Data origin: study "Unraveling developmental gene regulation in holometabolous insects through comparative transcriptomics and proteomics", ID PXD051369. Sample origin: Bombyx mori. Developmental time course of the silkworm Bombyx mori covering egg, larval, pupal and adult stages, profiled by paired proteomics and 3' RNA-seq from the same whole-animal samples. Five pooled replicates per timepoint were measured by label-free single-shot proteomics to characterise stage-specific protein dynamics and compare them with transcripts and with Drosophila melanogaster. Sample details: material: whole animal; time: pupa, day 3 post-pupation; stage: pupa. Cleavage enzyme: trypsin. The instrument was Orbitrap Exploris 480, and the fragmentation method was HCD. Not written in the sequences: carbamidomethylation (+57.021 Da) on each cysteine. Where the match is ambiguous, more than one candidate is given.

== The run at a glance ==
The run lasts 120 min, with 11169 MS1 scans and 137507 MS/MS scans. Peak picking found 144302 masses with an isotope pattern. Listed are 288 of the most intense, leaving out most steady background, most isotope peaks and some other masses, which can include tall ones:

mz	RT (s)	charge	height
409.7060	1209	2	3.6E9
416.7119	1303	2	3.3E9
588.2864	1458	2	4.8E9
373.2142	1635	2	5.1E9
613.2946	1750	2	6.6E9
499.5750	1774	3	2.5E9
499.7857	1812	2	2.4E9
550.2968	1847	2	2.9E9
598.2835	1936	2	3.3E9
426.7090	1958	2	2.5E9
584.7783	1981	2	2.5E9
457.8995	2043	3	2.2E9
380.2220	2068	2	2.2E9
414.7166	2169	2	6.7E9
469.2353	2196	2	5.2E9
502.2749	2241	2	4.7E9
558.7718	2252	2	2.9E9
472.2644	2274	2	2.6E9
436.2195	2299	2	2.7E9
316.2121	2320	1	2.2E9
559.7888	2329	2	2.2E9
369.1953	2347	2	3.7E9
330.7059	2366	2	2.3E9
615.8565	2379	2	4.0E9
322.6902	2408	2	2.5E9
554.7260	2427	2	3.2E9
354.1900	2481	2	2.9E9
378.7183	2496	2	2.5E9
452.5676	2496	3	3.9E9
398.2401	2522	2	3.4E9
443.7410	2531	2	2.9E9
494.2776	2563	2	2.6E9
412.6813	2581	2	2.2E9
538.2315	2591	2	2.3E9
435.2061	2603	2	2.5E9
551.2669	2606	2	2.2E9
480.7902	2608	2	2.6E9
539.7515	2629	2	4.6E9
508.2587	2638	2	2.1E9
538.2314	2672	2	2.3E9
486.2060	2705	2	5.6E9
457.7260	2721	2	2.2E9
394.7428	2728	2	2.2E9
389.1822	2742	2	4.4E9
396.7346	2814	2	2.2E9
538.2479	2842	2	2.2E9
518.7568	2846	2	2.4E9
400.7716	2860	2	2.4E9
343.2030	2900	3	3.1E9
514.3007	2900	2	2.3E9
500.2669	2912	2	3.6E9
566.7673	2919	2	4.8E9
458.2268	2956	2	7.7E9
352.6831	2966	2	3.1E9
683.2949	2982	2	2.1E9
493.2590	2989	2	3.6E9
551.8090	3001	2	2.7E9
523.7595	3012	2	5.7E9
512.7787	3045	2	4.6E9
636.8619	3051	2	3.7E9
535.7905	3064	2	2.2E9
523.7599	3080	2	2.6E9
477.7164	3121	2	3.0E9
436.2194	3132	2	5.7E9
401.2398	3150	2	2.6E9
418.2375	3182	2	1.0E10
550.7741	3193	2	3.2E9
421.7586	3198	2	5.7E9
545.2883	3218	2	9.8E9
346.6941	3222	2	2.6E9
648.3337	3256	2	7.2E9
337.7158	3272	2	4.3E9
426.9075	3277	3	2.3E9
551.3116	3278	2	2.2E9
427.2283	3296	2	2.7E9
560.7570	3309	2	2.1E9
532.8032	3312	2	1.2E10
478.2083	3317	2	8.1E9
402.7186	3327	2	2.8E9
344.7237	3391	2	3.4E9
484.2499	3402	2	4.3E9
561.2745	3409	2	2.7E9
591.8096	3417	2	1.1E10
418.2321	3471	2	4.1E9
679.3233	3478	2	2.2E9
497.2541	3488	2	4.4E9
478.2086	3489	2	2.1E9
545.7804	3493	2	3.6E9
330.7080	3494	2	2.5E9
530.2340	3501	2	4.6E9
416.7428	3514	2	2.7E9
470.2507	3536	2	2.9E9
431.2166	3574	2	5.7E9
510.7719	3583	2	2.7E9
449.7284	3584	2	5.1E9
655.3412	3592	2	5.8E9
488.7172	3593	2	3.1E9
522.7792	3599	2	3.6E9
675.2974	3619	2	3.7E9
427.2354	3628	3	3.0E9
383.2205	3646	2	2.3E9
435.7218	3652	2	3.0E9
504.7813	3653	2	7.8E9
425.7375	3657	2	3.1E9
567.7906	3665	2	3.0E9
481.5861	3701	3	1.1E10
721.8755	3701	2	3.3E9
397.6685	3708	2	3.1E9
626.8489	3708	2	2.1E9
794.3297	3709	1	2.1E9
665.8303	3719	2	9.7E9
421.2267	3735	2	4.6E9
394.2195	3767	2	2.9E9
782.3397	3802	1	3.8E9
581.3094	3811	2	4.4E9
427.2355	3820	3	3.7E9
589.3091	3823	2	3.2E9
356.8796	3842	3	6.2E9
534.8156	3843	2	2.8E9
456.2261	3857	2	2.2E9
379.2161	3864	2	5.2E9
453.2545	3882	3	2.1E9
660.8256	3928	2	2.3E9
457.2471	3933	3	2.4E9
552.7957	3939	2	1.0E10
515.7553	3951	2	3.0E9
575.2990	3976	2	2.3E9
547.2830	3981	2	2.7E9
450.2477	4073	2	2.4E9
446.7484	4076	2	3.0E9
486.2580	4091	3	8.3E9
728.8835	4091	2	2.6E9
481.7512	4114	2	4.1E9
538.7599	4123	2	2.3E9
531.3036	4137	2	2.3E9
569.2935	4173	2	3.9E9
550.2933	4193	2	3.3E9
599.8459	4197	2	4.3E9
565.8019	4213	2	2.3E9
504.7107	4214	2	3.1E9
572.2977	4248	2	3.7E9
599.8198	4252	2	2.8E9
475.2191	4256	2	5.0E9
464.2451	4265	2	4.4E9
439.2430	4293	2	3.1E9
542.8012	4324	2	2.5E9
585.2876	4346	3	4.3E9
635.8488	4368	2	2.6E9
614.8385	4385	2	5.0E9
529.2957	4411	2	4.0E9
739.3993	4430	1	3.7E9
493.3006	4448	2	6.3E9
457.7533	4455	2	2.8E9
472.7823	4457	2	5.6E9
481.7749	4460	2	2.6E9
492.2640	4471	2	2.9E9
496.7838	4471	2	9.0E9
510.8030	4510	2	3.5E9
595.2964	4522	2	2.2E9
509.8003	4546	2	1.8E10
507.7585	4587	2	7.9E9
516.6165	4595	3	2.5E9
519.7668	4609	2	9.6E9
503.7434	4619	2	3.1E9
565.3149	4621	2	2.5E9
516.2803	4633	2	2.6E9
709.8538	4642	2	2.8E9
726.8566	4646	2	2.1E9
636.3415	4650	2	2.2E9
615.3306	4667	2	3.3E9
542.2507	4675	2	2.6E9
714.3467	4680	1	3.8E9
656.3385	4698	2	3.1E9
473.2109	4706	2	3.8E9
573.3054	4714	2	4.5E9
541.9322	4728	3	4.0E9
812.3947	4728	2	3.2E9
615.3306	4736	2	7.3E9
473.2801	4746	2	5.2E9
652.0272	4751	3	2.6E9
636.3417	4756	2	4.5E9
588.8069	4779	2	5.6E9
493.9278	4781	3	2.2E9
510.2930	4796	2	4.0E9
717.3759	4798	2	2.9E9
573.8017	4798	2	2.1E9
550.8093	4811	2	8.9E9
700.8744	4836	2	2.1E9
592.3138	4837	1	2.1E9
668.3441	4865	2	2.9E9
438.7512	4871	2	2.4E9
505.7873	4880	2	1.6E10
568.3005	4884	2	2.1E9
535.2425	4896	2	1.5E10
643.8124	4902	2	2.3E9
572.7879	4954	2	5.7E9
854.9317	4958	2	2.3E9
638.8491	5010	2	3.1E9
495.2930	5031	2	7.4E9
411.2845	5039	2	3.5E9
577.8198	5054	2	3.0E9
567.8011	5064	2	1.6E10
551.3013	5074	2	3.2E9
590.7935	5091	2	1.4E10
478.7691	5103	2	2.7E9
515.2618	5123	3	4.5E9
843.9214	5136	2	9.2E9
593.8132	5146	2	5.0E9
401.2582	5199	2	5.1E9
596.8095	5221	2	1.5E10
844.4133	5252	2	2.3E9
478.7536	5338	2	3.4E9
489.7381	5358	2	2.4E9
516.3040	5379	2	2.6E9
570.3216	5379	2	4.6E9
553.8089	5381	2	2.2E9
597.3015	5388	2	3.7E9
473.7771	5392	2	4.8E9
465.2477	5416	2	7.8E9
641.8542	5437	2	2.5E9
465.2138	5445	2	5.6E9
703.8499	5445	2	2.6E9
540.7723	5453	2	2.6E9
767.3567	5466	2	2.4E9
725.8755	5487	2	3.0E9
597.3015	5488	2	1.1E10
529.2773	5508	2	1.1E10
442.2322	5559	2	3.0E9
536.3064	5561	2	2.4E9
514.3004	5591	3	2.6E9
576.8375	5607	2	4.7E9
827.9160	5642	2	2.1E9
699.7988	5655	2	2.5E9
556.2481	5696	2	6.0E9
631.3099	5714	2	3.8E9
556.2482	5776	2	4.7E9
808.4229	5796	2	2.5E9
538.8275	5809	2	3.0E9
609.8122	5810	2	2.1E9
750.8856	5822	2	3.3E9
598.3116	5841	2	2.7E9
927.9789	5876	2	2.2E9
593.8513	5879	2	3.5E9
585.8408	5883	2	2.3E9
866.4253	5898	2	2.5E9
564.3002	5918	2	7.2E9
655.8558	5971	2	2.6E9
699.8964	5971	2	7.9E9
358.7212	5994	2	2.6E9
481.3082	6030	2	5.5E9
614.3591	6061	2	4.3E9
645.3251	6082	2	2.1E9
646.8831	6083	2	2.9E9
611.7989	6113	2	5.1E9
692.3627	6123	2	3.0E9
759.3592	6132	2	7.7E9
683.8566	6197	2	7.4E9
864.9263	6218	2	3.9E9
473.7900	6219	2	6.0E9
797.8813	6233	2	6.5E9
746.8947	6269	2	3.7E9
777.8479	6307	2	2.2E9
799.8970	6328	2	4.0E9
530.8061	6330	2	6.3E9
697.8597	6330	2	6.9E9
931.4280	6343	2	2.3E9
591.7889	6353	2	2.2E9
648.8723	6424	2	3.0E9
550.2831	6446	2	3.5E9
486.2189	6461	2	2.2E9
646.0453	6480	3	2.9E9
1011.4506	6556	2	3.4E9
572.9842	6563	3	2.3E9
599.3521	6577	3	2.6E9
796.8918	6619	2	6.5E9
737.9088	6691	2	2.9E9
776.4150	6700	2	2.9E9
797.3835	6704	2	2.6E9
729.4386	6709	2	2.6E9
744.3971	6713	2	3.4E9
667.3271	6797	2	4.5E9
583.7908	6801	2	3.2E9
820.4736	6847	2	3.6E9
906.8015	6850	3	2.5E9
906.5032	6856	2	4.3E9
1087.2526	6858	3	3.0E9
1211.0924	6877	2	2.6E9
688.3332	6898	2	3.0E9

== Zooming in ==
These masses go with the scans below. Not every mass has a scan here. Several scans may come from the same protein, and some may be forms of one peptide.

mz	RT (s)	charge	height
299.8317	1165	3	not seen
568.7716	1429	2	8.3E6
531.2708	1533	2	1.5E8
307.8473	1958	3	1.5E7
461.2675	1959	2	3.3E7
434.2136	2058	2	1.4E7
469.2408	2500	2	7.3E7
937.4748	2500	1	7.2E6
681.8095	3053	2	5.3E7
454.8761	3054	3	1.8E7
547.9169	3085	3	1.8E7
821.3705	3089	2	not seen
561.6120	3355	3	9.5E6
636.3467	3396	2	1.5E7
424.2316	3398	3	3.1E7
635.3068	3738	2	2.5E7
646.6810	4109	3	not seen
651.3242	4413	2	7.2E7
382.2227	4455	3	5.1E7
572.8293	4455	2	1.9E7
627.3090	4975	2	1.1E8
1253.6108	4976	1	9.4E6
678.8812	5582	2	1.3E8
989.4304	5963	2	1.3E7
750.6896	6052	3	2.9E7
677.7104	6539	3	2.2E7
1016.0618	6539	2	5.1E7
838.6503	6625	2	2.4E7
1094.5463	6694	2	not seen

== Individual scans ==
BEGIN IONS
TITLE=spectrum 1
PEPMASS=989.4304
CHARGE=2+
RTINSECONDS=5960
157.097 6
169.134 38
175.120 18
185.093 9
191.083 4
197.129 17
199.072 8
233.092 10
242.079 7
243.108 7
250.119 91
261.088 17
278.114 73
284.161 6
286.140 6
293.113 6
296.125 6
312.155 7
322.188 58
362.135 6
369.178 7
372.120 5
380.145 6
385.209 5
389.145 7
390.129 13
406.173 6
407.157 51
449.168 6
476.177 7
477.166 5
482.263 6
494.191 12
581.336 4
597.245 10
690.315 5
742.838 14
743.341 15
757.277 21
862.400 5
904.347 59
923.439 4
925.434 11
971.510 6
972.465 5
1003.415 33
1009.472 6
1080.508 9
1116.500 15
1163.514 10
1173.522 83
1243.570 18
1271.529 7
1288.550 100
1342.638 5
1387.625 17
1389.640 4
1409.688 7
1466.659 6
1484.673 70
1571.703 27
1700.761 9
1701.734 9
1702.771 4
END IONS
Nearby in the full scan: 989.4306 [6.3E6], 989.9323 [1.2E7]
Call: NYESPVN(+0.98)GLVFCCDFR - 99%
Marked peaks: internal SP-CO = 157.097, internal PV-CO = 169.134, y1 = 175.120, internal SP = 185.093, internal PV = 197.129, a2 = 250.119, b2-NH3 = 261.088, b2 = 278.114, internal SPV = 284.161, internal N(+0.98)GL = 286.140, internal YE = 293.113, internal PVN(+0.98) = 312.155, y2 = 322.188, internal YES-H2O = 362.135, internal PVN(+0.98)G = 369.178, internal YES = 380.145, internal VN(+0.98)GL = 385.209, b3-H2O = 389.145, b3-NH3 = 390.129, b3 = 407.157, b4-H2O = 476.177, b4-NH3 = 477.166, internal PVN(+0.98)GL = 482.263, b4 = 494.191, y4 = 597.245, b6 = 690.315, y12²⁺ = 742.838, y12²⁺ M+1 = 743.341, y5 = 757.277, y6 = 904.347, y7 = 1003.415, y8 = 1116.500, y9 = 1173.522, y10-NH3 = 1271.529, y10 = 1288.550, y11 = 1387.625, y12-H2O = 1466.659, y12 = 1484.673, y13 = 1571.703, y14 = 1700.761

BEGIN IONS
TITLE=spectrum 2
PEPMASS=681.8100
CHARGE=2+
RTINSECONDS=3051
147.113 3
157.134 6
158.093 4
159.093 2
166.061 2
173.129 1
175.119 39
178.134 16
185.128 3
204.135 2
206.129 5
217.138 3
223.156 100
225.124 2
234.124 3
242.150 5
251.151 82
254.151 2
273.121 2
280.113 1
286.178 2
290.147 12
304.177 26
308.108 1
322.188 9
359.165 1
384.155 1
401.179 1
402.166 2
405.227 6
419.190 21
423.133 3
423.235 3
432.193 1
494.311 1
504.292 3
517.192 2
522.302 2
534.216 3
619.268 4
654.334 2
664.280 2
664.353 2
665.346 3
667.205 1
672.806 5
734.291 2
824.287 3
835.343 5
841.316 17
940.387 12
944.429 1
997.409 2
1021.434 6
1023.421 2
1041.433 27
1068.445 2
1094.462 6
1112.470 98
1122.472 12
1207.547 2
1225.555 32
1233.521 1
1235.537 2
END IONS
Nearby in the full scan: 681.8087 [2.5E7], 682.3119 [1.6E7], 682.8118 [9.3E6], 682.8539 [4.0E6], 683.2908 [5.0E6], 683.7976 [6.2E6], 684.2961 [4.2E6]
Call: HLATVCFDEDR - 99%
Marked peaks: internal LA-CO = 157.134, y1-NH3 = 158.093, y1 = 175.119, internal LA = 185.128, a2 = 223.156, b2 = 251.151, y2-NH3 = 273.121, internal CF-CO = 280.113, internal LAT = 286.178, y2 = 290.147, b3-H2O = 304.177, internal CF = 308.108, b3 = 322.188, y3-H2O = 401.179, y3-NH3 = 402.166, b4-H2O = 405.227, y3 = 419.190, internal CFD = 423.133, b4 = 423.235, internal ATVC = 432.193, a5 = 494.311, b5-H2O = 504.292, y4-NH3 = 517.192, b5 = 522.302, y4 = 534.216, precursor-H2O²⁺ = 672.806, y6-NH3 = 824.287, y6 = 841.316, y7 = 940.387, b8 = 944.429, y8-H2O = 1023.421, y8 = 1041.433, y9-H2O = 1094.462, y9 = 1112.470, y10-H2O = 1207.547, y10 = 1225.555

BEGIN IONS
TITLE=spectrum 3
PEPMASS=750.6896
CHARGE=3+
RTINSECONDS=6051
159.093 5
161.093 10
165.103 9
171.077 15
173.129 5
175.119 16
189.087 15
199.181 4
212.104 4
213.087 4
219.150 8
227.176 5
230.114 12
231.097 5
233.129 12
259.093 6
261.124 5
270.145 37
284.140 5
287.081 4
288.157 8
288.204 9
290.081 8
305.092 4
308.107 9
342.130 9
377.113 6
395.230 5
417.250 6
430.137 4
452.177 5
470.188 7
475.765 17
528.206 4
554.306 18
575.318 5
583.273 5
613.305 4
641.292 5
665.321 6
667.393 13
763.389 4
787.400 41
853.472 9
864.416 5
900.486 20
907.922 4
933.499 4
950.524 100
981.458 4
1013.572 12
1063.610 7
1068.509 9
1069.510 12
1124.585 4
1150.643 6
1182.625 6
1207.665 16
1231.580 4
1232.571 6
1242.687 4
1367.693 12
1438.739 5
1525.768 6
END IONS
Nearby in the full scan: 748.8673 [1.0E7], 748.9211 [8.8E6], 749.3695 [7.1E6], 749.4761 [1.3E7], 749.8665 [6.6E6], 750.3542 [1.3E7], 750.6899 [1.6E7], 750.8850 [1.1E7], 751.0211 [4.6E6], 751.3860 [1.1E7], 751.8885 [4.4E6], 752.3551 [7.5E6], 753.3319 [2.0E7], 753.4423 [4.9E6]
Call: STVFCESACGSIPWLHELR picked at isotope +1 - 99%
Marked peaks: W immonium = 159.093, a2 = 161.093, b2-H2O = 171.077, y1 = 175.119, b2 = 189.087, b3-H2O = 270.145, internal PW = 284.140, internal CGS-H2O = 287.081, b3 = 288.157, y2 = 288.204, internal CE = 290.081, internal CGS = 305.092, internal FC = 308.107, internal CES = 377.113, y3 = 417.250, y7²⁺ = 475.765, y4 = 554.306, y5 = 667.393, y13²⁺ = 763.389, y6 = 853.472, y15²⁺ = 907.922, y7-NH3 = 933.499, y7 = 950.524, y16²⁺ = 981.458, y8 = 1063.610, y9 = 1150.643, y10 = 1207.665, y11 = 1367.693, y12 = 1438.739, y13 = 1525.768

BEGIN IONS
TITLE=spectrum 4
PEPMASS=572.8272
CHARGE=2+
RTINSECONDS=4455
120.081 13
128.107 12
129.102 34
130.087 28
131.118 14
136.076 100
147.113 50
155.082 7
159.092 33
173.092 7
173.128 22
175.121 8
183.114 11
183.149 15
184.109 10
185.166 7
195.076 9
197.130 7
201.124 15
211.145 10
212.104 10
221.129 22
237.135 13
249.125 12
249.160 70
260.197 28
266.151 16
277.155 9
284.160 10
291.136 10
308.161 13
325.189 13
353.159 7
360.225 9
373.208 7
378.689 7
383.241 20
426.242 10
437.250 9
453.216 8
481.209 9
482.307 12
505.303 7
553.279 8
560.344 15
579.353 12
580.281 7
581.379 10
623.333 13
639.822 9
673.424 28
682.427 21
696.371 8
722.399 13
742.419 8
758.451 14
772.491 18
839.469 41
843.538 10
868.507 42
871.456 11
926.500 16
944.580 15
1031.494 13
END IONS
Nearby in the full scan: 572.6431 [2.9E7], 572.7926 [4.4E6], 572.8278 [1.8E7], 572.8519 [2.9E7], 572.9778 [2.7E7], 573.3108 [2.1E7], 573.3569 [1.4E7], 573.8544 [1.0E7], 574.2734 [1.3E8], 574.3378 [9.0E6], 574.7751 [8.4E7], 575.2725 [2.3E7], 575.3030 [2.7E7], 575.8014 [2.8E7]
Call: YIWTVVHVK - 90%
Marked peaks: y1-H2O = 129.102, y1-NH3 = 130.087, Y immonium = 136.076, y1 = 147.113, W immonium = 159.092, a2 = 249.160, b2 = 277.155, y3 = 383.241, y7-NH3²⁺ = 426.242, internal TVVH = 437.250, y4 = 482.307, y5 = 581.379, y6 = 682.427, y7 = 868.507
Likely also present: VTTAVLSIAAAK/2 at m/z 572.85, with b2 = 201.124, y4 = 360.225, b4 = 373.208, y6 = 560.344, y7 = 673.424, y8 = 772.491, y9 = 843.538, y10 = 944.580

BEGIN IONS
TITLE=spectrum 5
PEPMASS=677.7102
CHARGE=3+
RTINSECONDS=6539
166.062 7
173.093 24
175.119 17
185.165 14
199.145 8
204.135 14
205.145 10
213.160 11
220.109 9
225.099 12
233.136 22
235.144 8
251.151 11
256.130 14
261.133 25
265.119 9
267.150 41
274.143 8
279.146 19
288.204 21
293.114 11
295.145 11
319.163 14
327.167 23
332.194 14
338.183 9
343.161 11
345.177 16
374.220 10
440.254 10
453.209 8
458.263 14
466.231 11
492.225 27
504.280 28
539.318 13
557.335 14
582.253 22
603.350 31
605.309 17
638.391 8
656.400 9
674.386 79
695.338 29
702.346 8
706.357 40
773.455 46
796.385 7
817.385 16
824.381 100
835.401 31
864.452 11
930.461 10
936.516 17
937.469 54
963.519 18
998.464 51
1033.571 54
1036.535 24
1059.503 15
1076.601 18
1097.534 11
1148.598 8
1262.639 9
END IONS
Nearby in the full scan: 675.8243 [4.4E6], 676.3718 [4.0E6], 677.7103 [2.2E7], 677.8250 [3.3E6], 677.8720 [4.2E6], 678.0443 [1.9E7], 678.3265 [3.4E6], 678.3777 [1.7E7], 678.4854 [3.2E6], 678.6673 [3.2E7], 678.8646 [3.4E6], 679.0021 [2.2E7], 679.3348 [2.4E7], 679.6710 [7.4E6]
Call: TATAIVVLNDPYVAVSEIR - 99%
Marked peaks: b2 = 173.093, y1 = 175.119, b3-H2O = 256.130, b3 = 274.143, y2 = 288.204, b4-H2O = 327.167, internal LND = 343.161, b4 = 345.177, b5-H2O = 440.254, b5 = 458.263, y4 = 504.280, b6-H2O = 539.318, b6 = 557.335, y5 = 603.350, b7-H2O = 638.391, b7 = 656.400, y6 = 674.386, y7 = 773.455, y8 = 936.516, y9 = 1033.571, y10 = 1148.598, y11 = 1262.639
Likely also present: SHLDELEIVYETLCNAK/3 at m/z 678.67, with b2 = 225.099, y3 = 332.194, b3 = 338.183, b4 = 453.209, y4 = 492.225, b5 = 582.253, y5 = 605.309, b6 = 695.338, y6 = 706.357, b7 = 824.381, y7 = 835.401, b8 = 937.469, y8 = 998.464, b9 = 1036.535, y9 = 1097.534

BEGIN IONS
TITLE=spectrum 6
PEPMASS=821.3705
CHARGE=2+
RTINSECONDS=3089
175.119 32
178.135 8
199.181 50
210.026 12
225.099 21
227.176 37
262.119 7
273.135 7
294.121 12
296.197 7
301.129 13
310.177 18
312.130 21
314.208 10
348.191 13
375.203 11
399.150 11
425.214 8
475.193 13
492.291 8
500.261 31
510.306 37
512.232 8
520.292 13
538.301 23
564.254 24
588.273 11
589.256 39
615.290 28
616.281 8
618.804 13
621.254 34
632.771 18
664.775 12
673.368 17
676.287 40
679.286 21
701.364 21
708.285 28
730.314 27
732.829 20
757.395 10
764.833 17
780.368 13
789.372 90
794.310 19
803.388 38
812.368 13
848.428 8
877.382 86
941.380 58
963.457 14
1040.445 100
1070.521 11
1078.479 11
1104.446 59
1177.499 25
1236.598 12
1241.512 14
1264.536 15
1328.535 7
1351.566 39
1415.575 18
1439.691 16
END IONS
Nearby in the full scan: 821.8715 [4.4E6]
Call: ILSSHYFDDQNM(+15.99)R - 99%
Marked peaks: y1 = 175.119, a2 = 199.181, b2 = 227.176, internal SSH-H2O = 294.121, b3-H2O = 296.197, internal SSH = 312.130, b3 = 314.208, internal LSSH = 425.214, internal SSHY = 475.193, y4-CH4SO = 500.261, a5 = 510.306, b5-H2O = 520.292, b5 = 538.301, y4 = 564.254, y9-CH4SO²⁺ = 589.256, y5-CH4SO = 615.290, y9²⁺ = 621.254, y10-CH4SO²⁺ = 632.771, y10²⁺ = 664.775, a6 = 673.368, y11-CH4SO²⁺ = 676.287, y5 = 679.286, b6 = 701.364, y11²⁺ = 708.285, y6-CH4SO = 730.314, y12-CH4SO²⁺ = 732.829, y12²⁺ = 764.833, precursor-CH4SO²⁺ = 789.372, y6 = 794.310, precursor-H2O²⁺ = 812.368, b7 = 848.428, y7-CH4SO = 877.382, y7 = 941.380, b8 = 963.457, y8-CH4SO = 1040.445, b9 = 1078.479, y8 = 1104.446, y9-CH4SO = 1177.499, y9 = 1241.512, y10-CH4SO = 1264.536, y10 = 1328.535, y11-CH4SO = 1351.566, y11 = 1415.575

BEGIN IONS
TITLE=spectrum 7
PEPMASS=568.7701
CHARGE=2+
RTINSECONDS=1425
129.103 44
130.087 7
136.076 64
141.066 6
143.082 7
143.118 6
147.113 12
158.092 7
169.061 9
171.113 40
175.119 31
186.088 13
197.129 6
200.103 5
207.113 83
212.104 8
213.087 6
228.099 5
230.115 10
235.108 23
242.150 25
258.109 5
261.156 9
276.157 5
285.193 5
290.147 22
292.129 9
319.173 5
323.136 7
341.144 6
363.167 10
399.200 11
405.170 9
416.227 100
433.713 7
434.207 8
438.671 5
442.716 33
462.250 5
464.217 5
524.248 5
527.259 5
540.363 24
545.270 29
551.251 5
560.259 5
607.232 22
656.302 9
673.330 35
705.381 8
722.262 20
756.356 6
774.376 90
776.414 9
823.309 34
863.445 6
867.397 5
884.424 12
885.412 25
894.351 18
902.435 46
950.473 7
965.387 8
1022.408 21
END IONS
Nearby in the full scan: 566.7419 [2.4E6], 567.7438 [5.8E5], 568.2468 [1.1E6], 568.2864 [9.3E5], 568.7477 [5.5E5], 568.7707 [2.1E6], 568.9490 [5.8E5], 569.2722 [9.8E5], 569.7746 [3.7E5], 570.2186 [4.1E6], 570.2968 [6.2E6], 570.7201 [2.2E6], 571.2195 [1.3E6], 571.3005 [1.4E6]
Call: AYQTQEPGSR - 99%
Marked peaks: Y immonium = 136.076, y1-NH3 = 158.092, y1 = 175.119, a2 = 207.113, internal QT-H2O = 212.104, internal QT = 230.115, b2 = 235.108, internal QE = 258.109, internal YQ = 292.129, y3 = 319.173, b3 = 363.167, y4-NH3 = 399.200, y4 = 416.227, y8-H2O²⁺ = 442.716, b4 = 464.217, y9-H2O²⁺ = 524.248, y5-H2O = 527.259, y5 = 545.270, precursor-NH3²⁺ = 560.259, y6-NH3 = 656.302, y6 = 673.330, y7 = 774.376, y8-H2O = 884.424, y8-NH3 = 885.412, y8 = 902.435

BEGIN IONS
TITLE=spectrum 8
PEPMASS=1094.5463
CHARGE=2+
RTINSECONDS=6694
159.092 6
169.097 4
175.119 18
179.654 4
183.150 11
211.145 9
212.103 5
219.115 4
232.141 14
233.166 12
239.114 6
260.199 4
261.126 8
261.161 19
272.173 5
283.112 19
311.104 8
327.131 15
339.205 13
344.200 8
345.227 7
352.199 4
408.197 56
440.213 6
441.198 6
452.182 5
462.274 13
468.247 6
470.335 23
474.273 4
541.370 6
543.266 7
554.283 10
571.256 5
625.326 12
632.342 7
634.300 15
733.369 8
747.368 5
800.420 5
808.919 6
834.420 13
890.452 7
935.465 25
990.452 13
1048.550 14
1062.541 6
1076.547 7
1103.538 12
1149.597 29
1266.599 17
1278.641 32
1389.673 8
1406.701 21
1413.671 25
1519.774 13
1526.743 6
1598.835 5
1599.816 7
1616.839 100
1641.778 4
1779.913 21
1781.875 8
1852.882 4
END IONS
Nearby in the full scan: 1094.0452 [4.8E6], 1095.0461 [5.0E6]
Call: FLM(+15.99)YPLQETLTTVCEIGR picked at isotope +1 - 99%
Marked peaks: y1 = 175.119, internal PL-CO = 183.150, internal PL = 211.145, y2 = 232.141, a2 = 233.166, internal LM(+15.99) = 261.126, b2 = 261.161, internal PLQ = 339.205, b3-CH4SO = 344.200, y3 = 345.227, b3 = 408.197, internal PLQE = 468.247, y4 = 474.273, a4 = 543.266, b4 = 571.256, y5 = 634.300, y6 = 733.369, y14²⁺ = 808.919, y7 = 834.420, y15²⁺ = 890.452, y8 = 935.465, y9 = 1048.550, y10 = 1149.597, y11 = 1278.641, y12-NH3 = 1389.673, y12 = 1406.701, y13 = 1519.774, y14-H2O = 1598.835, y14-NH3 = 1599.816, y14 = 1616.839, y15 = 1779.913

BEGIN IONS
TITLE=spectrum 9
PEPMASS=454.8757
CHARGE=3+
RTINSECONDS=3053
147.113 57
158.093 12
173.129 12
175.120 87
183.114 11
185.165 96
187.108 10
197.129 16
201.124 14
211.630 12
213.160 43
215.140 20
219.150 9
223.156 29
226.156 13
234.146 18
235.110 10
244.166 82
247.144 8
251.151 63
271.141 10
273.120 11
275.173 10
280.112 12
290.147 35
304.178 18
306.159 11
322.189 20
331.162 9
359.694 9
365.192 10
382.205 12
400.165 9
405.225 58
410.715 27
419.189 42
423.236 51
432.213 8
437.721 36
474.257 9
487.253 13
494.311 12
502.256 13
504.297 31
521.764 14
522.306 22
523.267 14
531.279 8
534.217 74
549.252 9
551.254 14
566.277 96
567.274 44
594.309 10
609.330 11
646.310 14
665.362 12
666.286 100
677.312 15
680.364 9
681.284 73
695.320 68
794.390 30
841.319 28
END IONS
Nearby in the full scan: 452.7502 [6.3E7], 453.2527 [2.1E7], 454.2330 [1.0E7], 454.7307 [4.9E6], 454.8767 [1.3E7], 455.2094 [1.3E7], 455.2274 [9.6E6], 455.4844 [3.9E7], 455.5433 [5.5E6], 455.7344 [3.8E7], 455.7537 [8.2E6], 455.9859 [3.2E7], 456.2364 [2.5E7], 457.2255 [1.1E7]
Same neutral mass as scan 2, in a different charge state and at about the same time. Shared peaks include that scan's b3, b4, b5, y1, y2, y3, y4 and y6.
Call: HLATVCFDEDR - 99%
Marked peaks: y1-NH3 = 158.093, y1 = 175.120, a2 = 223.156, b2 = 251.151, y2-NH3 = 273.120, y2 = 290.147, b3-H2O = 304.178, b3 = 322.189, b4-H2O = 405.225, y3 = 419.189, b4 = 423.236, a5 = 494.311, b5-H2O = 504.297, b5 = 522.306, y4 = 534.217, y5 = 681.284, y6 = 841.319

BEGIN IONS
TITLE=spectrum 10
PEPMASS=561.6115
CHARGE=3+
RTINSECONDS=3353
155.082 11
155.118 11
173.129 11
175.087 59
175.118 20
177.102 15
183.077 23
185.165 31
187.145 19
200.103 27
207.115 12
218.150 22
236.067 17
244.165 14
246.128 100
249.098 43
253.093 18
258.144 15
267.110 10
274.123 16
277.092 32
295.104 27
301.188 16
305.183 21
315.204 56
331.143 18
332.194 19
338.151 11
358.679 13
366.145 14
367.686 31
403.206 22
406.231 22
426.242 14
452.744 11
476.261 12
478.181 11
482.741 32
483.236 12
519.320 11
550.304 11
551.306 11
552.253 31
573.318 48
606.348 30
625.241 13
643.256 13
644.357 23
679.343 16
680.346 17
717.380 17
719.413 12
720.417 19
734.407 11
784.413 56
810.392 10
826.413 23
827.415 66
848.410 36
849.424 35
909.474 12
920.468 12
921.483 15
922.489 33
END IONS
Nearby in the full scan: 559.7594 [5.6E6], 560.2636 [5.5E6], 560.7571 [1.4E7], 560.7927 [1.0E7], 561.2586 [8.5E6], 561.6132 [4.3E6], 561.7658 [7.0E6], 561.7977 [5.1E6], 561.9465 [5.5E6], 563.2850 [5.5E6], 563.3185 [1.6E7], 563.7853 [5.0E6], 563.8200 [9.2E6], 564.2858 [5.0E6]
Call: HDKFSFADQSLTSAK picked at isotope +1 - 90%
Marked peaks: y2 = 218.150, b2 = 253.093, y3 = 305.183, y4 = 406.231, y5 = 519.320, y6 = 606.348, y7-NH3 = 717.380, y7 = 734.407, y9 = 920.468

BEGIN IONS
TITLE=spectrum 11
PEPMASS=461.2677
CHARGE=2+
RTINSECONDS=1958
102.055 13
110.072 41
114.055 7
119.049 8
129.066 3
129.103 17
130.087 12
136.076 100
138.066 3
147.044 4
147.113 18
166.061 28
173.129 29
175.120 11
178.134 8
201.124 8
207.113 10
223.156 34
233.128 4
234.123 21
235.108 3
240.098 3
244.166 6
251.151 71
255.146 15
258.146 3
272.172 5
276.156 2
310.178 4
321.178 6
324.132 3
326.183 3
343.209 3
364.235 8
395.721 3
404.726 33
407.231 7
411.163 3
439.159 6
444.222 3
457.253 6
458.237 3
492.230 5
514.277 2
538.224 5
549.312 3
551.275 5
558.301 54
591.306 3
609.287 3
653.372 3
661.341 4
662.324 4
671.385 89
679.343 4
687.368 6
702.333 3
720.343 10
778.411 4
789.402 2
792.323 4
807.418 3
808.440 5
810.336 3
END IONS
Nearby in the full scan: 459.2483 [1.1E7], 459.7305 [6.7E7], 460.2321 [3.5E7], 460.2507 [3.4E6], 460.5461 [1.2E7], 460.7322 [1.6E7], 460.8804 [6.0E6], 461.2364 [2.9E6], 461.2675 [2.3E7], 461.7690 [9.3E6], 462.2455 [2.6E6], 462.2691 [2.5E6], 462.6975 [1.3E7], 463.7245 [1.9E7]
Call: LHITNAPR - 99%
Marked peaks: H immonium = 110.072, y1 = 175.120, a2 = 223.156, b2 = 251.151, y2-NH3 = 255.146, y2 = 272.172, y3-NH3 = 326.183, y3 = 343.209, b3 = 364.235, y7-H2O²⁺ = 395.721, y7²⁺ = 404.726, y4 = 457.253, y5 = 558.301, y6-H2O = 653.372, y6 = 671.385, y7 = 808.440

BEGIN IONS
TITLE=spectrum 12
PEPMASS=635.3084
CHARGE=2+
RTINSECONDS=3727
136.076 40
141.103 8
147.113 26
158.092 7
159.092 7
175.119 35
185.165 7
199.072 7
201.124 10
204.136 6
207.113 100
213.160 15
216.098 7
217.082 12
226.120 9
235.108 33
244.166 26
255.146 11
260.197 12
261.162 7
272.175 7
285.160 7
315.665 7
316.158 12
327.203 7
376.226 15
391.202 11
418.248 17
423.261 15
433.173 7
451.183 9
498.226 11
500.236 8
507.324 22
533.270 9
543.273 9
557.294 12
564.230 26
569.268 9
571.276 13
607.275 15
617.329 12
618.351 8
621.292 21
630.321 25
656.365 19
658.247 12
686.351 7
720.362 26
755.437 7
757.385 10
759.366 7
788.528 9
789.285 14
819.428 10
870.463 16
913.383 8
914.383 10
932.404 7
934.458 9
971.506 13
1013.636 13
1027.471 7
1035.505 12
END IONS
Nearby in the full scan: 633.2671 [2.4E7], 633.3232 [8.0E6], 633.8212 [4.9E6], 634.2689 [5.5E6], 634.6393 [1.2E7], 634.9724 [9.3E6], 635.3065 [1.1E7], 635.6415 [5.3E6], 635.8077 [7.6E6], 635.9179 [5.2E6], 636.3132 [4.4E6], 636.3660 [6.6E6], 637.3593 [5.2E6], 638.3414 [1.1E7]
Call: SFTDVVTEM(+15.99)PK - 99%
Marked peaks: y1 = 147.113, a2 = 207.113, b2 = 235.108, y2 = 244.166, y3-CH4SO = 327.203, y3 = 391.202, b4-H2O = 433.173, b4 = 451.183, y5-CH4SO = 557.294, y5 = 621.292, y6-CH4SO = 656.365, y6 = 720.362, y7-CH4SO = 755.437, y7 = 819.428, y8-CH4SO = 870.463, y8 = 934.458, y9-CH4SO = 971.506, y9 = 1035.505

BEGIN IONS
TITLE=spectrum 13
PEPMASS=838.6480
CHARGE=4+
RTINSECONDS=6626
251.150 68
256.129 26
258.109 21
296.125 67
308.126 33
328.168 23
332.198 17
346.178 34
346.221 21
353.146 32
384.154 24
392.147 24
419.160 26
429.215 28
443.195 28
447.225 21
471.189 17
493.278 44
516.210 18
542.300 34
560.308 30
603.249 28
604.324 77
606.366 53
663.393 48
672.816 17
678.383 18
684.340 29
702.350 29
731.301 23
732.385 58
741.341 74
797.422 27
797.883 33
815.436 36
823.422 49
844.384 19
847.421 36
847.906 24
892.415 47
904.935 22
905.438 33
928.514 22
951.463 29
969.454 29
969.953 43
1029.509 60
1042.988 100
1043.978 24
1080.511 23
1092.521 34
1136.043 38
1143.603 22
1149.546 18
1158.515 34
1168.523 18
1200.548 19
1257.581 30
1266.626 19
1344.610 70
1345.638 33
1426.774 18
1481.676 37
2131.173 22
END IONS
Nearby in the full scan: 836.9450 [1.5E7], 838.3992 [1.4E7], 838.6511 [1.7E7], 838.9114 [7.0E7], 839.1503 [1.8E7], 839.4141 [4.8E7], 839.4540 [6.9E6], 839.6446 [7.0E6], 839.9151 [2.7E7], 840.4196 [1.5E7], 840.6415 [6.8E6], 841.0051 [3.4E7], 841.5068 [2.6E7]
Call: HLLELGCQESVFEDVLHSVEHCGAPFQGR picked at isotope +1 - 99%
Marked peaks: b2 = 251.150, internal QE = 258.109, b6²⁺ = 332.198, b3-H2O = 346.221, internal FED = 392.147, b4 = 493.278, y5 = 604.324, b5 = 606.366, b6 = 663.393, y12²⁺ = 672.816, y7 = 732.385, y13²⁺ = 741.341, y14²⁺ = 797.883, b7 = 823.422, y15²⁺ = 847.421, y8 = 892.415, y16²⁺ = 904.935, y16²⁺ M+1 = 905.438, b8 = 951.463, y17²⁺ = 969.454, y17²⁺ M+1 = 969.953, y18²⁺ = 1042.988, b9 = 1080.511, y19²⁺ = 1092.521, y20²⁺ = 1136.043, b10-H2O = 1149.546, y10 = 1158.515, y21²⁺ = 1200.548, y11 = 1257.581, b11 = 1266.626, y12 = 1344.610, y13 = 1481.676

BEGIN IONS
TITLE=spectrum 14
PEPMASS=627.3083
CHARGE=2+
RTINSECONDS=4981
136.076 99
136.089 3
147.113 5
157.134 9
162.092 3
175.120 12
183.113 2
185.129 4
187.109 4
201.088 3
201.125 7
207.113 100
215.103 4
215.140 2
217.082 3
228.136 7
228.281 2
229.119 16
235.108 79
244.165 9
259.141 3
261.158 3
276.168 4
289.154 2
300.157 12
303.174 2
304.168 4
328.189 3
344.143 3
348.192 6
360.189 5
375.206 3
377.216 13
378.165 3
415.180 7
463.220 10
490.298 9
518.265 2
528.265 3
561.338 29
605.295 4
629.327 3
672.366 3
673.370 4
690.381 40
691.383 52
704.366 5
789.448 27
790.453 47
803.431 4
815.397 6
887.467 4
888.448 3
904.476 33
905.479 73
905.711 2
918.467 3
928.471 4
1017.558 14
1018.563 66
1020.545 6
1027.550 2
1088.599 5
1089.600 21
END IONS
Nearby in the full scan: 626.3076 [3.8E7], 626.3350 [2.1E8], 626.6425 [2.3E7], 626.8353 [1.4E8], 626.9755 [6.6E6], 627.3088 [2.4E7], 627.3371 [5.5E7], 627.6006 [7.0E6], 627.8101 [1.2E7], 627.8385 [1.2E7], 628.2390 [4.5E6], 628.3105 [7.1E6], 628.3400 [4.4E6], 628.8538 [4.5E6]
Against scan 12, the neutral mass is about 16.00 Da lighter. Shared peaks include scan 12's b2, y1 and y2. Moved by the same mass: that scan's y3 to 375.206, y5 to 605.295, y6 to 704.366, y7 to 803.431, y8 to 918.467.
Call: SFTDVVTEMPK - 99%
Marked peaks: y1 = 147.113, a2 = 207.113, b2 = 235.108, y2 = 244.165, y3 = 375.206, y5 = 605.295, y6 = 704.366, y7 = 803.431, y8 = 918.467
Likely also present: YALDVEAITTR/2 at m/z 626.33, with y1 = 175.120, y2 = 276.168, b3 = 348.192, y3 = 377.216, b4 = 463.220, y4 = 490.298, y5 = 561.338, y6 = 690.381, y7 = 789.448, y8 = 904.476, y9 = 1017.558, y10 = 1088.599

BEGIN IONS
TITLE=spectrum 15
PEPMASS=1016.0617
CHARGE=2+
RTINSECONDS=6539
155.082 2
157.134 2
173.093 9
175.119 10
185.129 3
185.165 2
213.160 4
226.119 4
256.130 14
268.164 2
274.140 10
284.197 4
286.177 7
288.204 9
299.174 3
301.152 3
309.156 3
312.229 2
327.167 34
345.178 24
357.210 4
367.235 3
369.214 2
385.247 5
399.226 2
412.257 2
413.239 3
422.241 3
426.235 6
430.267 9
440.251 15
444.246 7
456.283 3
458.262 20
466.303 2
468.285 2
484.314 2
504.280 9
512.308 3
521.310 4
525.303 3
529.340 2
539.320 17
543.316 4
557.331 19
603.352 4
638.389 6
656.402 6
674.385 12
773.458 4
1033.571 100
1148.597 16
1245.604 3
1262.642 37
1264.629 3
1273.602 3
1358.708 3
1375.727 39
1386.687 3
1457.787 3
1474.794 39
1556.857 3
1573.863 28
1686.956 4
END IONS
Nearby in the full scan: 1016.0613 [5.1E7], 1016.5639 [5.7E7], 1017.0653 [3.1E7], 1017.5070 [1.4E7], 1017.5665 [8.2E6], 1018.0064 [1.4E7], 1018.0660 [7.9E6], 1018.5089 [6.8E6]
The same neutral mass as scan 5, at another charge and at about the same time. Recurring here: that scan's y2, y4, y5, y6, y7, y9, y10 and y11.
Call: TATAIVVLNDPYVAVSEIR - 99%
Marked peaks: b2-H2O = 155.082, internal AI-CO = 157.134, b2 = 173.093, y1 = 175.119, internal AI = 185.129, internal IV-CO = 185.165, internal IV = 213.160, b3-H2O = 256.130, internal TAI-H2O = 268.164, b3 = 274.140, internal AIV = 284.197, internal TAI = 286.177, y2 = 288.204, internal IVV = 312.229, b4-H2O = 327.167, b4 = 345.178, internal TAIV = 385.247, a5 = 430.267, b5-H2O = 440.251, b5 = 458.262, y4 = 504.280, a6 = 529.340, b6-H2O = 539.320, b6 = 557.331, y5 = 603.352, b7-H2O = 638.389, b7 = 656.402, y6 = 674.385, y7 = 773.458, y9 = 1033.571, y10 = 1148.597, y11-NH3 = 1245.604, y11 = 1262.642, y12-NH3 = 1358.708, y12 = 1375.727, y13 = 1474.794, y14 = 1573.863, y15 = 1686.956

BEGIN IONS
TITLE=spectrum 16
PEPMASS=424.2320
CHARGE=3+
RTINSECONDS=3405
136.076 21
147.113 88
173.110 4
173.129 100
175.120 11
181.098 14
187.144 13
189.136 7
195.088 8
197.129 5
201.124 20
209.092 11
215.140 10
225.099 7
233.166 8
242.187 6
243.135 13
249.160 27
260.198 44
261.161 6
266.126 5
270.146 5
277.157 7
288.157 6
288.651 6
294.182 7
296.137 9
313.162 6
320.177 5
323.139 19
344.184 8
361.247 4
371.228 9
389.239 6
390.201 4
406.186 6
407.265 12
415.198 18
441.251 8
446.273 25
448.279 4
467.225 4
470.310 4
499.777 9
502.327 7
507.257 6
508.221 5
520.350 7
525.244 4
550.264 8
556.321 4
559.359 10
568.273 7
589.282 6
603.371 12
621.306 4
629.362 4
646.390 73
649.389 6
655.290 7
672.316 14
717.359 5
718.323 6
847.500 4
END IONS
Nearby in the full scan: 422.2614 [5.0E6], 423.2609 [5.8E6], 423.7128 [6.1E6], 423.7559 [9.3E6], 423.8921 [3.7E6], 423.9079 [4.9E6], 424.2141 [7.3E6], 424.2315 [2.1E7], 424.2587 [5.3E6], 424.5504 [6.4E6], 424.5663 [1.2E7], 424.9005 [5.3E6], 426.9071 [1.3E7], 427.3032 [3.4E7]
Call: TGHQPTEIFLK - 99%
Marked peaks: y1 = 147.113, y2-H2O = 242.187, y2 = 260.198, b3 = 296.137, internal TEI = 344.184, internal EIF = 390.201, b4-H2O = 406.186, y3 = 407.265, y4 = 520.350, y5 = 649.389, y7 = 847.500

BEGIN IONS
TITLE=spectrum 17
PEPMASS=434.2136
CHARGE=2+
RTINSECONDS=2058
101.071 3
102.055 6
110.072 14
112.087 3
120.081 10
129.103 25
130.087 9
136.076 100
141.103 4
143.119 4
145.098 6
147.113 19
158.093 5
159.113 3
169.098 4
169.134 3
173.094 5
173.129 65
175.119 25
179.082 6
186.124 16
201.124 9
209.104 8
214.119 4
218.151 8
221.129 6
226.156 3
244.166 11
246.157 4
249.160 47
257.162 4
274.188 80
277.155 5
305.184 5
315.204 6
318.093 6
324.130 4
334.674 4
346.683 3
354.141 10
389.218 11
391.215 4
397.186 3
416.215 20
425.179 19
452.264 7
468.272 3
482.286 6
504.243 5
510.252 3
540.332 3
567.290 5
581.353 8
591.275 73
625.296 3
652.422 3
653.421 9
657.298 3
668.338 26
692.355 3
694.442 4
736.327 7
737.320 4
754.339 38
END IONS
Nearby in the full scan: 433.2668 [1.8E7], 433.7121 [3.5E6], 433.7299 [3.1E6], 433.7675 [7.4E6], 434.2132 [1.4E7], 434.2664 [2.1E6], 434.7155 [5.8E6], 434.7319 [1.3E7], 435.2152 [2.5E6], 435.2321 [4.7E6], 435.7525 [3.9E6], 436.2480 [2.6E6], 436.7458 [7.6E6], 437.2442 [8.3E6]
Call: LYSDDVR - 99%
Marked peaks: R-NH3 immonium = 112.087, Y immonium = 136.076, y1-NH3 = 158.093, y1 = 175.119, a2 = 249.160, y2-NH3 = 257.162, y2 = 274.188, b2 = 277.155, internal SDD = 318.093, y3 = 389.218, y4 = 504.243, y5 = 591.275, y6-H2O = 736.327, y6 = 754.339

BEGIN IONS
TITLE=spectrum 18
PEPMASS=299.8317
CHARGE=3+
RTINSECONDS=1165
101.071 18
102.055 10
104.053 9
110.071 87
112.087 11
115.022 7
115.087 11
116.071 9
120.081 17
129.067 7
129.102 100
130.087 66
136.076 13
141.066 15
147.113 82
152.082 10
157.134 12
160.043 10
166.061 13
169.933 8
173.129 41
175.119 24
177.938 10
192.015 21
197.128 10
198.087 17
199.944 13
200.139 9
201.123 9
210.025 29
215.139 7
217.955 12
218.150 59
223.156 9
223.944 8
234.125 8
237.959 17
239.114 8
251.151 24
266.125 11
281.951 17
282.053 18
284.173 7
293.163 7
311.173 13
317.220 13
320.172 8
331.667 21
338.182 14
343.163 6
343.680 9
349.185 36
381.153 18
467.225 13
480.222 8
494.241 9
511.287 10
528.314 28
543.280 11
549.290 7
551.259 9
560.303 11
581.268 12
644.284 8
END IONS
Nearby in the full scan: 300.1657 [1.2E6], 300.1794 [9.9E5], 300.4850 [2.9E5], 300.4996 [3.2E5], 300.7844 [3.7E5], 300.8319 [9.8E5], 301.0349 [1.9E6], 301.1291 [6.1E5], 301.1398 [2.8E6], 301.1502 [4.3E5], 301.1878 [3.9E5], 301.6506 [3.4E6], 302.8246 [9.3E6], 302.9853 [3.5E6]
Call: SLHQDVAK - 99%
Marked peaks: Q immonium = 101.071, H immonium = 110.071, y1-H2O = 129.102, y1-NH3 = 130.087, y1 = 147.113, a2 = 173.129, y2-H2O = 200.139, b2 = 201.123, y2 = 218.150, y3 = 317.220, b3-H2O = 320.172, b6-H2O²⁺ = 331.667, b3 = 338.182, internal QDV = 343.163, y6²⁺ = 349.185, internal HQD = 381.153, internal HQDV = 480.222, y5-NH3 = 543.280, y5 = 560.303, b5 = 581.268

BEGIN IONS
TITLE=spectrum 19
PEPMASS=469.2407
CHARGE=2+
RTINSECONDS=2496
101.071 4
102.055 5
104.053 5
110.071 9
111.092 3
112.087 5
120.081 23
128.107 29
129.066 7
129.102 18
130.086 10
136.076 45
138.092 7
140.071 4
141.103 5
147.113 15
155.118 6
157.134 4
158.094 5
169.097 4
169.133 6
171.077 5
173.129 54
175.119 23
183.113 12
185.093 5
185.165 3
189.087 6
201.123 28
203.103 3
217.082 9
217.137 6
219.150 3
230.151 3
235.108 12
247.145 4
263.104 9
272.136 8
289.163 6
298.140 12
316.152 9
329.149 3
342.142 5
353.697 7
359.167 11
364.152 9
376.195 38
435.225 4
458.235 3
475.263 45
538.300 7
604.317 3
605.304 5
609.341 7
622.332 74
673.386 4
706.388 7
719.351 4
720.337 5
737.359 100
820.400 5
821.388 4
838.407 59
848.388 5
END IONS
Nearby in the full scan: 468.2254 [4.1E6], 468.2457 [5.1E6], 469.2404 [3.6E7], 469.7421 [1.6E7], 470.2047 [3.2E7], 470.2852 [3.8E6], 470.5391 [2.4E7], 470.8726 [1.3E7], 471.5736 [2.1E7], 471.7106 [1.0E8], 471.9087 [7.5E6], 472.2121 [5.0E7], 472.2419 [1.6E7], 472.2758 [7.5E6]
Call: VTDFVSNR - 99%
Marked peaks: R-NH3 immonium = 112.087, F immonium = 120.081, y1-NH3 = 158.094, a2 = 173.129, y1 = 175.119, b2-H2O = 183.113, internal TD-CO = 189.087, b2 = 201.123, internal TD = 217.082, internal FV-CO = 219.150, internal DF-CO = 235.108, internal FV = 247.145, internal DF = 263.104, y2-NH3 = 272.136, y2 = 289.163, b3-H2O = 298.140, b3 = 316.152, y3-NH3 = 359.167, internal TDF = 364.152, y3 = 376.195, y4-NH3 = 458.235, y4 = 475.263, y5-H2O = 604.317, y5-NH3 = 605.304, y5 = 622.332, y6-H2O = 719.351, y6-NH3 = 720.337, y6 = 737.359, y7-H2O = 820.400, y7-NH3 = 821.388, y7 = 838.407

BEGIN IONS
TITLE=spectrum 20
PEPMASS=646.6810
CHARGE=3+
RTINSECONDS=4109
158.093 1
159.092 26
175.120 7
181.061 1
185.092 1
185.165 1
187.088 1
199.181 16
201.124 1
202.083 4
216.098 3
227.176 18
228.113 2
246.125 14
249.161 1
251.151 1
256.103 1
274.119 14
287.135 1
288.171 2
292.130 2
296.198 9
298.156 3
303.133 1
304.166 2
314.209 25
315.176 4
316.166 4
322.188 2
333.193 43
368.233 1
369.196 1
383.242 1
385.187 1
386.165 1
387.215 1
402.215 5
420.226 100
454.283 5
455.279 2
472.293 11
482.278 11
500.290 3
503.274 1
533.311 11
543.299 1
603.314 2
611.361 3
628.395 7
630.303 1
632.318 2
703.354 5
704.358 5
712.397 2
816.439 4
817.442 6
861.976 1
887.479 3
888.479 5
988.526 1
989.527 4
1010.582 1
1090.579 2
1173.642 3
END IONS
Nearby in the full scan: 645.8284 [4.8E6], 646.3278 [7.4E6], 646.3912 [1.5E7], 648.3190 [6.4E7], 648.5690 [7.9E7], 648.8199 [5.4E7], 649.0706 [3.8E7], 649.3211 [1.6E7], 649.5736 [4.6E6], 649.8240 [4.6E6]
Call: SQAEVHLYSGTHGVLALR - 90%
Marked peaks: y1-NH3 = 158.093, y1 = 175.120, b2 = 216.098, b3 = 287.135, y7²⁺ = 383.242, y13²⁺ = 712.397, y15-H2O²⁺ = 817.442, y16²⁺ = 861.976, y10 = 1010.582, y11 = 1173.642

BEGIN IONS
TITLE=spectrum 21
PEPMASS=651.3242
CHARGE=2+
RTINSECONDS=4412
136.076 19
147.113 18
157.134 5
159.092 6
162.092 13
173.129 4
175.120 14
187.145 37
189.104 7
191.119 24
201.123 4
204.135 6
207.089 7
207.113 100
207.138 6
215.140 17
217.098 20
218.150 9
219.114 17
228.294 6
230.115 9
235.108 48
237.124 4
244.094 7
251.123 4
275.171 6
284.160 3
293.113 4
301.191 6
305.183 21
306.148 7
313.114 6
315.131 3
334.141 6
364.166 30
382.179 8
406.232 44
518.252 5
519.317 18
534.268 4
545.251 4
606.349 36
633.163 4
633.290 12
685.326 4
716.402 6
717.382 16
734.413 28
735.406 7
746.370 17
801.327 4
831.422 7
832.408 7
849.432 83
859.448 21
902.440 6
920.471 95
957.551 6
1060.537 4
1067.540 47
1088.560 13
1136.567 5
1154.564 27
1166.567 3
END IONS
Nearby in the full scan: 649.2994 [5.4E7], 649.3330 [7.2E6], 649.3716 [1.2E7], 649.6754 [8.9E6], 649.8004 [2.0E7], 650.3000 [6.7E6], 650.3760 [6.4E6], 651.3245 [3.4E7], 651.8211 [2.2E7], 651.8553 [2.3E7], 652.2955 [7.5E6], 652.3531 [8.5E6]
Call: FSFADQSLTSAK - 99%
Marked peaks: y1 = 147.113, internal FA-CO = 191.119, y2-NH3 = 201.123, a2 = 207.113, b2-H2O = 217.098, y2 = 218.150, internal FA = 219.114, b2 = 235.108, internal DQ = 244.094, y3 = 305.183, internal SFA = 306.148, internal ADQ = 315.131, internal FAD = 334.141, b3-H2O = 364.166, b3 = 382.179, y4 = 406.232, y5 = 519.317, y10²⁺ = 534.268, y6 = 606.349, y7-H2O = 716.402, y7-NH3 = 717.382, y7 = 734.413, y8-H2O = 831.422, y8-NH3 = 832.408, y8 = 849.432, y9 = 920.471, y10 = 1067.540, y11-H2O = 1136.567, y11 = 1154.564
Likely also present: TITQLLDENAGK/2 at m/z 651.85, with y2 = 204.135, b2 = 215.140, y3 = 275.171, y6 = 633.290, y7 = 746.370, y10 = 1088.560

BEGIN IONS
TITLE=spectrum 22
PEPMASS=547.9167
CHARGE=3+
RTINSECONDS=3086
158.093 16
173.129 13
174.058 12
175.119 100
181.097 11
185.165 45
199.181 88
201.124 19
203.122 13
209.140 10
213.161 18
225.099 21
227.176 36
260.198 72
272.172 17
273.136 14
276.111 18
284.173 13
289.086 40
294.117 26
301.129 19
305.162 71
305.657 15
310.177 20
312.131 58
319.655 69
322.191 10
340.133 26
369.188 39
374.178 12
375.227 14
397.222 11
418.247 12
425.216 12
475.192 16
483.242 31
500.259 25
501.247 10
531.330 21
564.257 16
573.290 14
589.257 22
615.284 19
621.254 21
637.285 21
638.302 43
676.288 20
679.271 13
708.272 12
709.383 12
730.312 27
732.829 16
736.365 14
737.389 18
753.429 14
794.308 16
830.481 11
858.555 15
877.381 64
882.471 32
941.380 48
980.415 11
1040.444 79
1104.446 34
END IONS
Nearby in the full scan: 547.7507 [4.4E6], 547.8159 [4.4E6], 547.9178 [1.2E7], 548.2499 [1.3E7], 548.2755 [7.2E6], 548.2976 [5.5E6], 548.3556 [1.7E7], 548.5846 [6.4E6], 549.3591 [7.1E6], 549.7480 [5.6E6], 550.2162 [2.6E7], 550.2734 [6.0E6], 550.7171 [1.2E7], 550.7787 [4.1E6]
The same neutral mass as scan 6, in a different charge state and at about the same time. Recurring here: that scan's b2, y1, y4, y6, y7, y8 and y9²⁺.
Call: ILSSHYFDDQNM(+15.99)R - 99%
Marked peaks: y1-NH3 = 158.093, y1 = 175.119, a2 = 199.181, b2 = 227.176, internal SSH = 312.131, internal LSSH = 425.216, internal SSHY = 475.192, y4-CH4SO = 500.259, y4 = 564.257, y9-CH4SO²⁺ = 589.257, y5-CH4SO = 615.284, y9²⁺ = 621.254, y6-CH4SO = 730.312, y6 = 794.308, y7-CH4SO = 877.381, y7 = 941.380, y8-CH4SO = 1040.444, y8 = 1104.446

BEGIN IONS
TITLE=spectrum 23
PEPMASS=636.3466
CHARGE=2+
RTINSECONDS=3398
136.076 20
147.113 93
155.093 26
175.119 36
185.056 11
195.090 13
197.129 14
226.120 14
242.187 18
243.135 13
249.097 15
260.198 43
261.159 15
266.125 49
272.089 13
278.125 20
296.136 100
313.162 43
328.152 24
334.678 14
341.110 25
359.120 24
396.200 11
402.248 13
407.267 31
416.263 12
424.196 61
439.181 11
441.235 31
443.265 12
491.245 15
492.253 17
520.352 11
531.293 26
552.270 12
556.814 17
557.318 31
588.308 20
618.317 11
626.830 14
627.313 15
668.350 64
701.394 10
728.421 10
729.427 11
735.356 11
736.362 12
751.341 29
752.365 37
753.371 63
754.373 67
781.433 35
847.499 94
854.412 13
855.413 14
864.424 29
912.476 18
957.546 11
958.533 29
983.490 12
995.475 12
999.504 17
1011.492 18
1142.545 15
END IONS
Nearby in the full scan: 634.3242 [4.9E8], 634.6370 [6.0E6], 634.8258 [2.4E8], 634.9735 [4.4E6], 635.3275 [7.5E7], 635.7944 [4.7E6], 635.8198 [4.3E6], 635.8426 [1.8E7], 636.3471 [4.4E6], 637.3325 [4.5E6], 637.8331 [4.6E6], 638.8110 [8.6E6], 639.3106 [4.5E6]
Call: TGHQPTEIFLK picked at isotope +1 - 99%
Marked peaks: y1 = 147.113, y2-H2O = 242.187, y2 = 260.198, b3-H2O = 278.125, b3 = 296.136, internal PTE = 328.152, a4 = 396.200, y3 = 407.267, b4 = 424.196, internal PTEI = 441.235, y4 = 520.352, y9²⁺ = 556.814, y9²⁺ M+1 = 557.318, internal PTEIF = 588.308, internal PTEIFL = 701.394, b7 = 751.341, y7 = 847.499, b8 = 864.424, y8-H2O = 957.546, y8-NH3 = 958.533, b9 = 1011.492

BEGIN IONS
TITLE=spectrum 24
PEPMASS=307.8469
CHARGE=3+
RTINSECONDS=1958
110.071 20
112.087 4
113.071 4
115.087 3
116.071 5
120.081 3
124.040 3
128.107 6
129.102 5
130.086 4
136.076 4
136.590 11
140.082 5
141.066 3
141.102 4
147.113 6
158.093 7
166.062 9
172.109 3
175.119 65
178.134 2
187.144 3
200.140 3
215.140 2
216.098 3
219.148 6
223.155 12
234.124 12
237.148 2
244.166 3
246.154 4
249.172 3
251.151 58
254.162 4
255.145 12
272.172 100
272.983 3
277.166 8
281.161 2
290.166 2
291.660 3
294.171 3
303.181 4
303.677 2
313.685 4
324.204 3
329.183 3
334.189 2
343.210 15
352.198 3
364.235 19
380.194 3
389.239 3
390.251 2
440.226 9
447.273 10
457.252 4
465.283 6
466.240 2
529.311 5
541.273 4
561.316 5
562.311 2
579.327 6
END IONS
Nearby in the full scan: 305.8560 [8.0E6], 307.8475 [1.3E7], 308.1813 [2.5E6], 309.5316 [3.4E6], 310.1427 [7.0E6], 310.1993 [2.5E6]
Same neutral mass as scan 11, at another charge and at about the same time. Recurring here: that scan's b2, b3, y1, y2, y3 and y4.
Call: LHITNAPR - 99%
Marked peaks: H immonium = 110.071, R-NH3 immonium = 112.087, y2²⁺ = 136.590, y1-NH3 = 158.093, y3²⁺ = 172.109, y1 = 175.119, internal IT-CO = 187.144, internal IT = 215.140, internal TN = 216.098, a2 = 223.155, b2 = 251.151, y2-H2O = 254.162, y2-NH3 = 255.145, y2 = 272.172, b5-H2O²⁺ = 281.161, b5²⁺ = 290.166, internal ITN = 329.183, internal HIT-H2O = 334.189, y3 = 343.210, internal HIT = 352.198, b3 = 364.235, y4-NH3 = 440.226, b4-H2O = 447.273, y4 = 457.252, b4 = 465.283, internal HITN = 466.240, y5-NH3 = 541.273, b5-H2O = 561.316, b5 = 579.327

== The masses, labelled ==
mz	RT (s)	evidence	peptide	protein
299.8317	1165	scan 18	SLHQDVAK	DNA/RNA non-specific endonuclease domain-containing protein (A0A8R1WHH6)
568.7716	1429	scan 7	AYQTQEPGSR	DNA/RNA non-specific endonuclease domain-containing protein (A0A8R1WHH6)
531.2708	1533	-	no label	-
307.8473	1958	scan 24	LHITNAPR	DNA/RNA non-specific endonuclease domain-containing protein (A0A8R1WHH6)
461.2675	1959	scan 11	LHITNAPR	DNA/RNA non-specific endonuclease domain-containing protein (A0A8R1WHH6)
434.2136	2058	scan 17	LYSDDVR	DNA/RNA non-specific endonuclease domain-containing protein (A0A8R1WHH6)
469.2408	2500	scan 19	VTDFVSNR	DNA/RNA non-specific endonuclease domain-containing protein (A0A8R1WHH6)
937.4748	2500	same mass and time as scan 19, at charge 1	VTDFVSNR	DNA/RNA non-specific endonuclease domain-containing protein (A0A8R1WHH6)
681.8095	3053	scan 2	HLATVCFDEDR	DNA/RNA non-specific endonuclease domain-containing protein (A0A8R1WHH6)
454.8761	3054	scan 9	HLATVCFDEDR	DNA/RNA non-specific endonuclease domain-containing protein (A0A8R1WHH6)
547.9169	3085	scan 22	ILSSHYFDDQNM(+15.99)R	DNA/RNA non-specific endonuclease domain-containing protein (A0A8R1WHH6)
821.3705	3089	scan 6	ILSSHYFDDQNM(+15.99)R	DNA/RNA non-specific endonuclease domain-containing protein (A0A8R1WHH6)
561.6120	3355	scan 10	HDKFSFADQSLTSAK picked at isotope +1	DNA/RNA non-specific endonuclease domain-containing protein (A0A8R1WHH6)
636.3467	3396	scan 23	TGHQPTEIFLK picked at isotope +1	DNA/RNA non-specific endonuclease domain-containing protein (A0A8R1WHH6)
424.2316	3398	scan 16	TGHQPTEIFLK	DNA/RNA non-specific endonuclease domain-containing protein (A0A8R1WHH6)
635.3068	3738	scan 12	SFTDVVTEM(+15.99)PK	DNA/RNA non-specific endonuclease domain-containing protein (A0A8R1WHH6)
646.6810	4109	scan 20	SQAEVHLYSGTHGVLALR	DNA/RNA non-specific endonuclease domain-containing protein (A0A8R1WHH6)
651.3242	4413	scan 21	FSFADQSLTSAK	DNA/RNA non-specific endonuclease domain-containing protein (A0A8R1WHH6)
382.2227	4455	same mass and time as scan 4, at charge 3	YIWTVVHVK	DNA/RNA non-specific endonuclease domain-containing protein (A0A8R1WHH6)
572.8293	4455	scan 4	YIWTVVHVK	DNA/RNA non-specific endonuclease domain-containing protein (A0A8R1WHH6)
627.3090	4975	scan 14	SFTDVVTEMPK	DNA/RNA non-specific endonuclease domain-containing protein (A0A8R1WHH6)
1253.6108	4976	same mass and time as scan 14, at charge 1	SFTDVVTEMPK	DNA/RNA non-specific endonuclease domain-containing protein (A0A8R1WHH6)
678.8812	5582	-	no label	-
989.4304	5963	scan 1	NYESPVN(+0.98)GLVFCCDFR	DNA/RNA non-specific endonuclease domain-containing protein (A0A8R1WHH6)
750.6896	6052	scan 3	STVFCESACGSIPWLHELR picked at isotope +1	DNA/RNA non-specific endonuclease domain-containing protein (A0A8R1WHH6)
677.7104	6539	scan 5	TATAIVVLNDPYVAVSEIR	DNA/RNA non-specific endonuclease domain-containing protein (A0A8R1WHH6)
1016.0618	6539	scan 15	TATAIVVLNDPYVAVSEIR	DNA/RNA non-specific endonuclease domain-containing protein (A0A8R1WHH6)
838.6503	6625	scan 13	HLLELGCQESVFEDVLHSVEHCGAPFQGR picked at isotope +1	DNA/RNA non-specific endonuclease domain-containing protein (A0A8R1WHH6)
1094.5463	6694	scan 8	FLM(+15.99)YPLQETLTTVCEIGR picked at isotope +1	DNA/RNA non-specific endonuclease domain-containing protein (A0A8R1WHH6)

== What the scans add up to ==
- Scans 1, 2, 3, 4, 5, 6, 7, 8, 9, 10, 11, 12, 13, 14, 15, 16, 17, 18, 19, 20, 21, 22, 23 and 24: 18 peptides of DNA/RNA non-specific endonuclease domain-containing protein (A0A8R1WHH6). These scans cover residues 67-84, 95-133, 137-147, 153-160, 196-202, 213-248, 262-269, 276-304, 314-322, 326-363 and 367-393 of its 413 residues.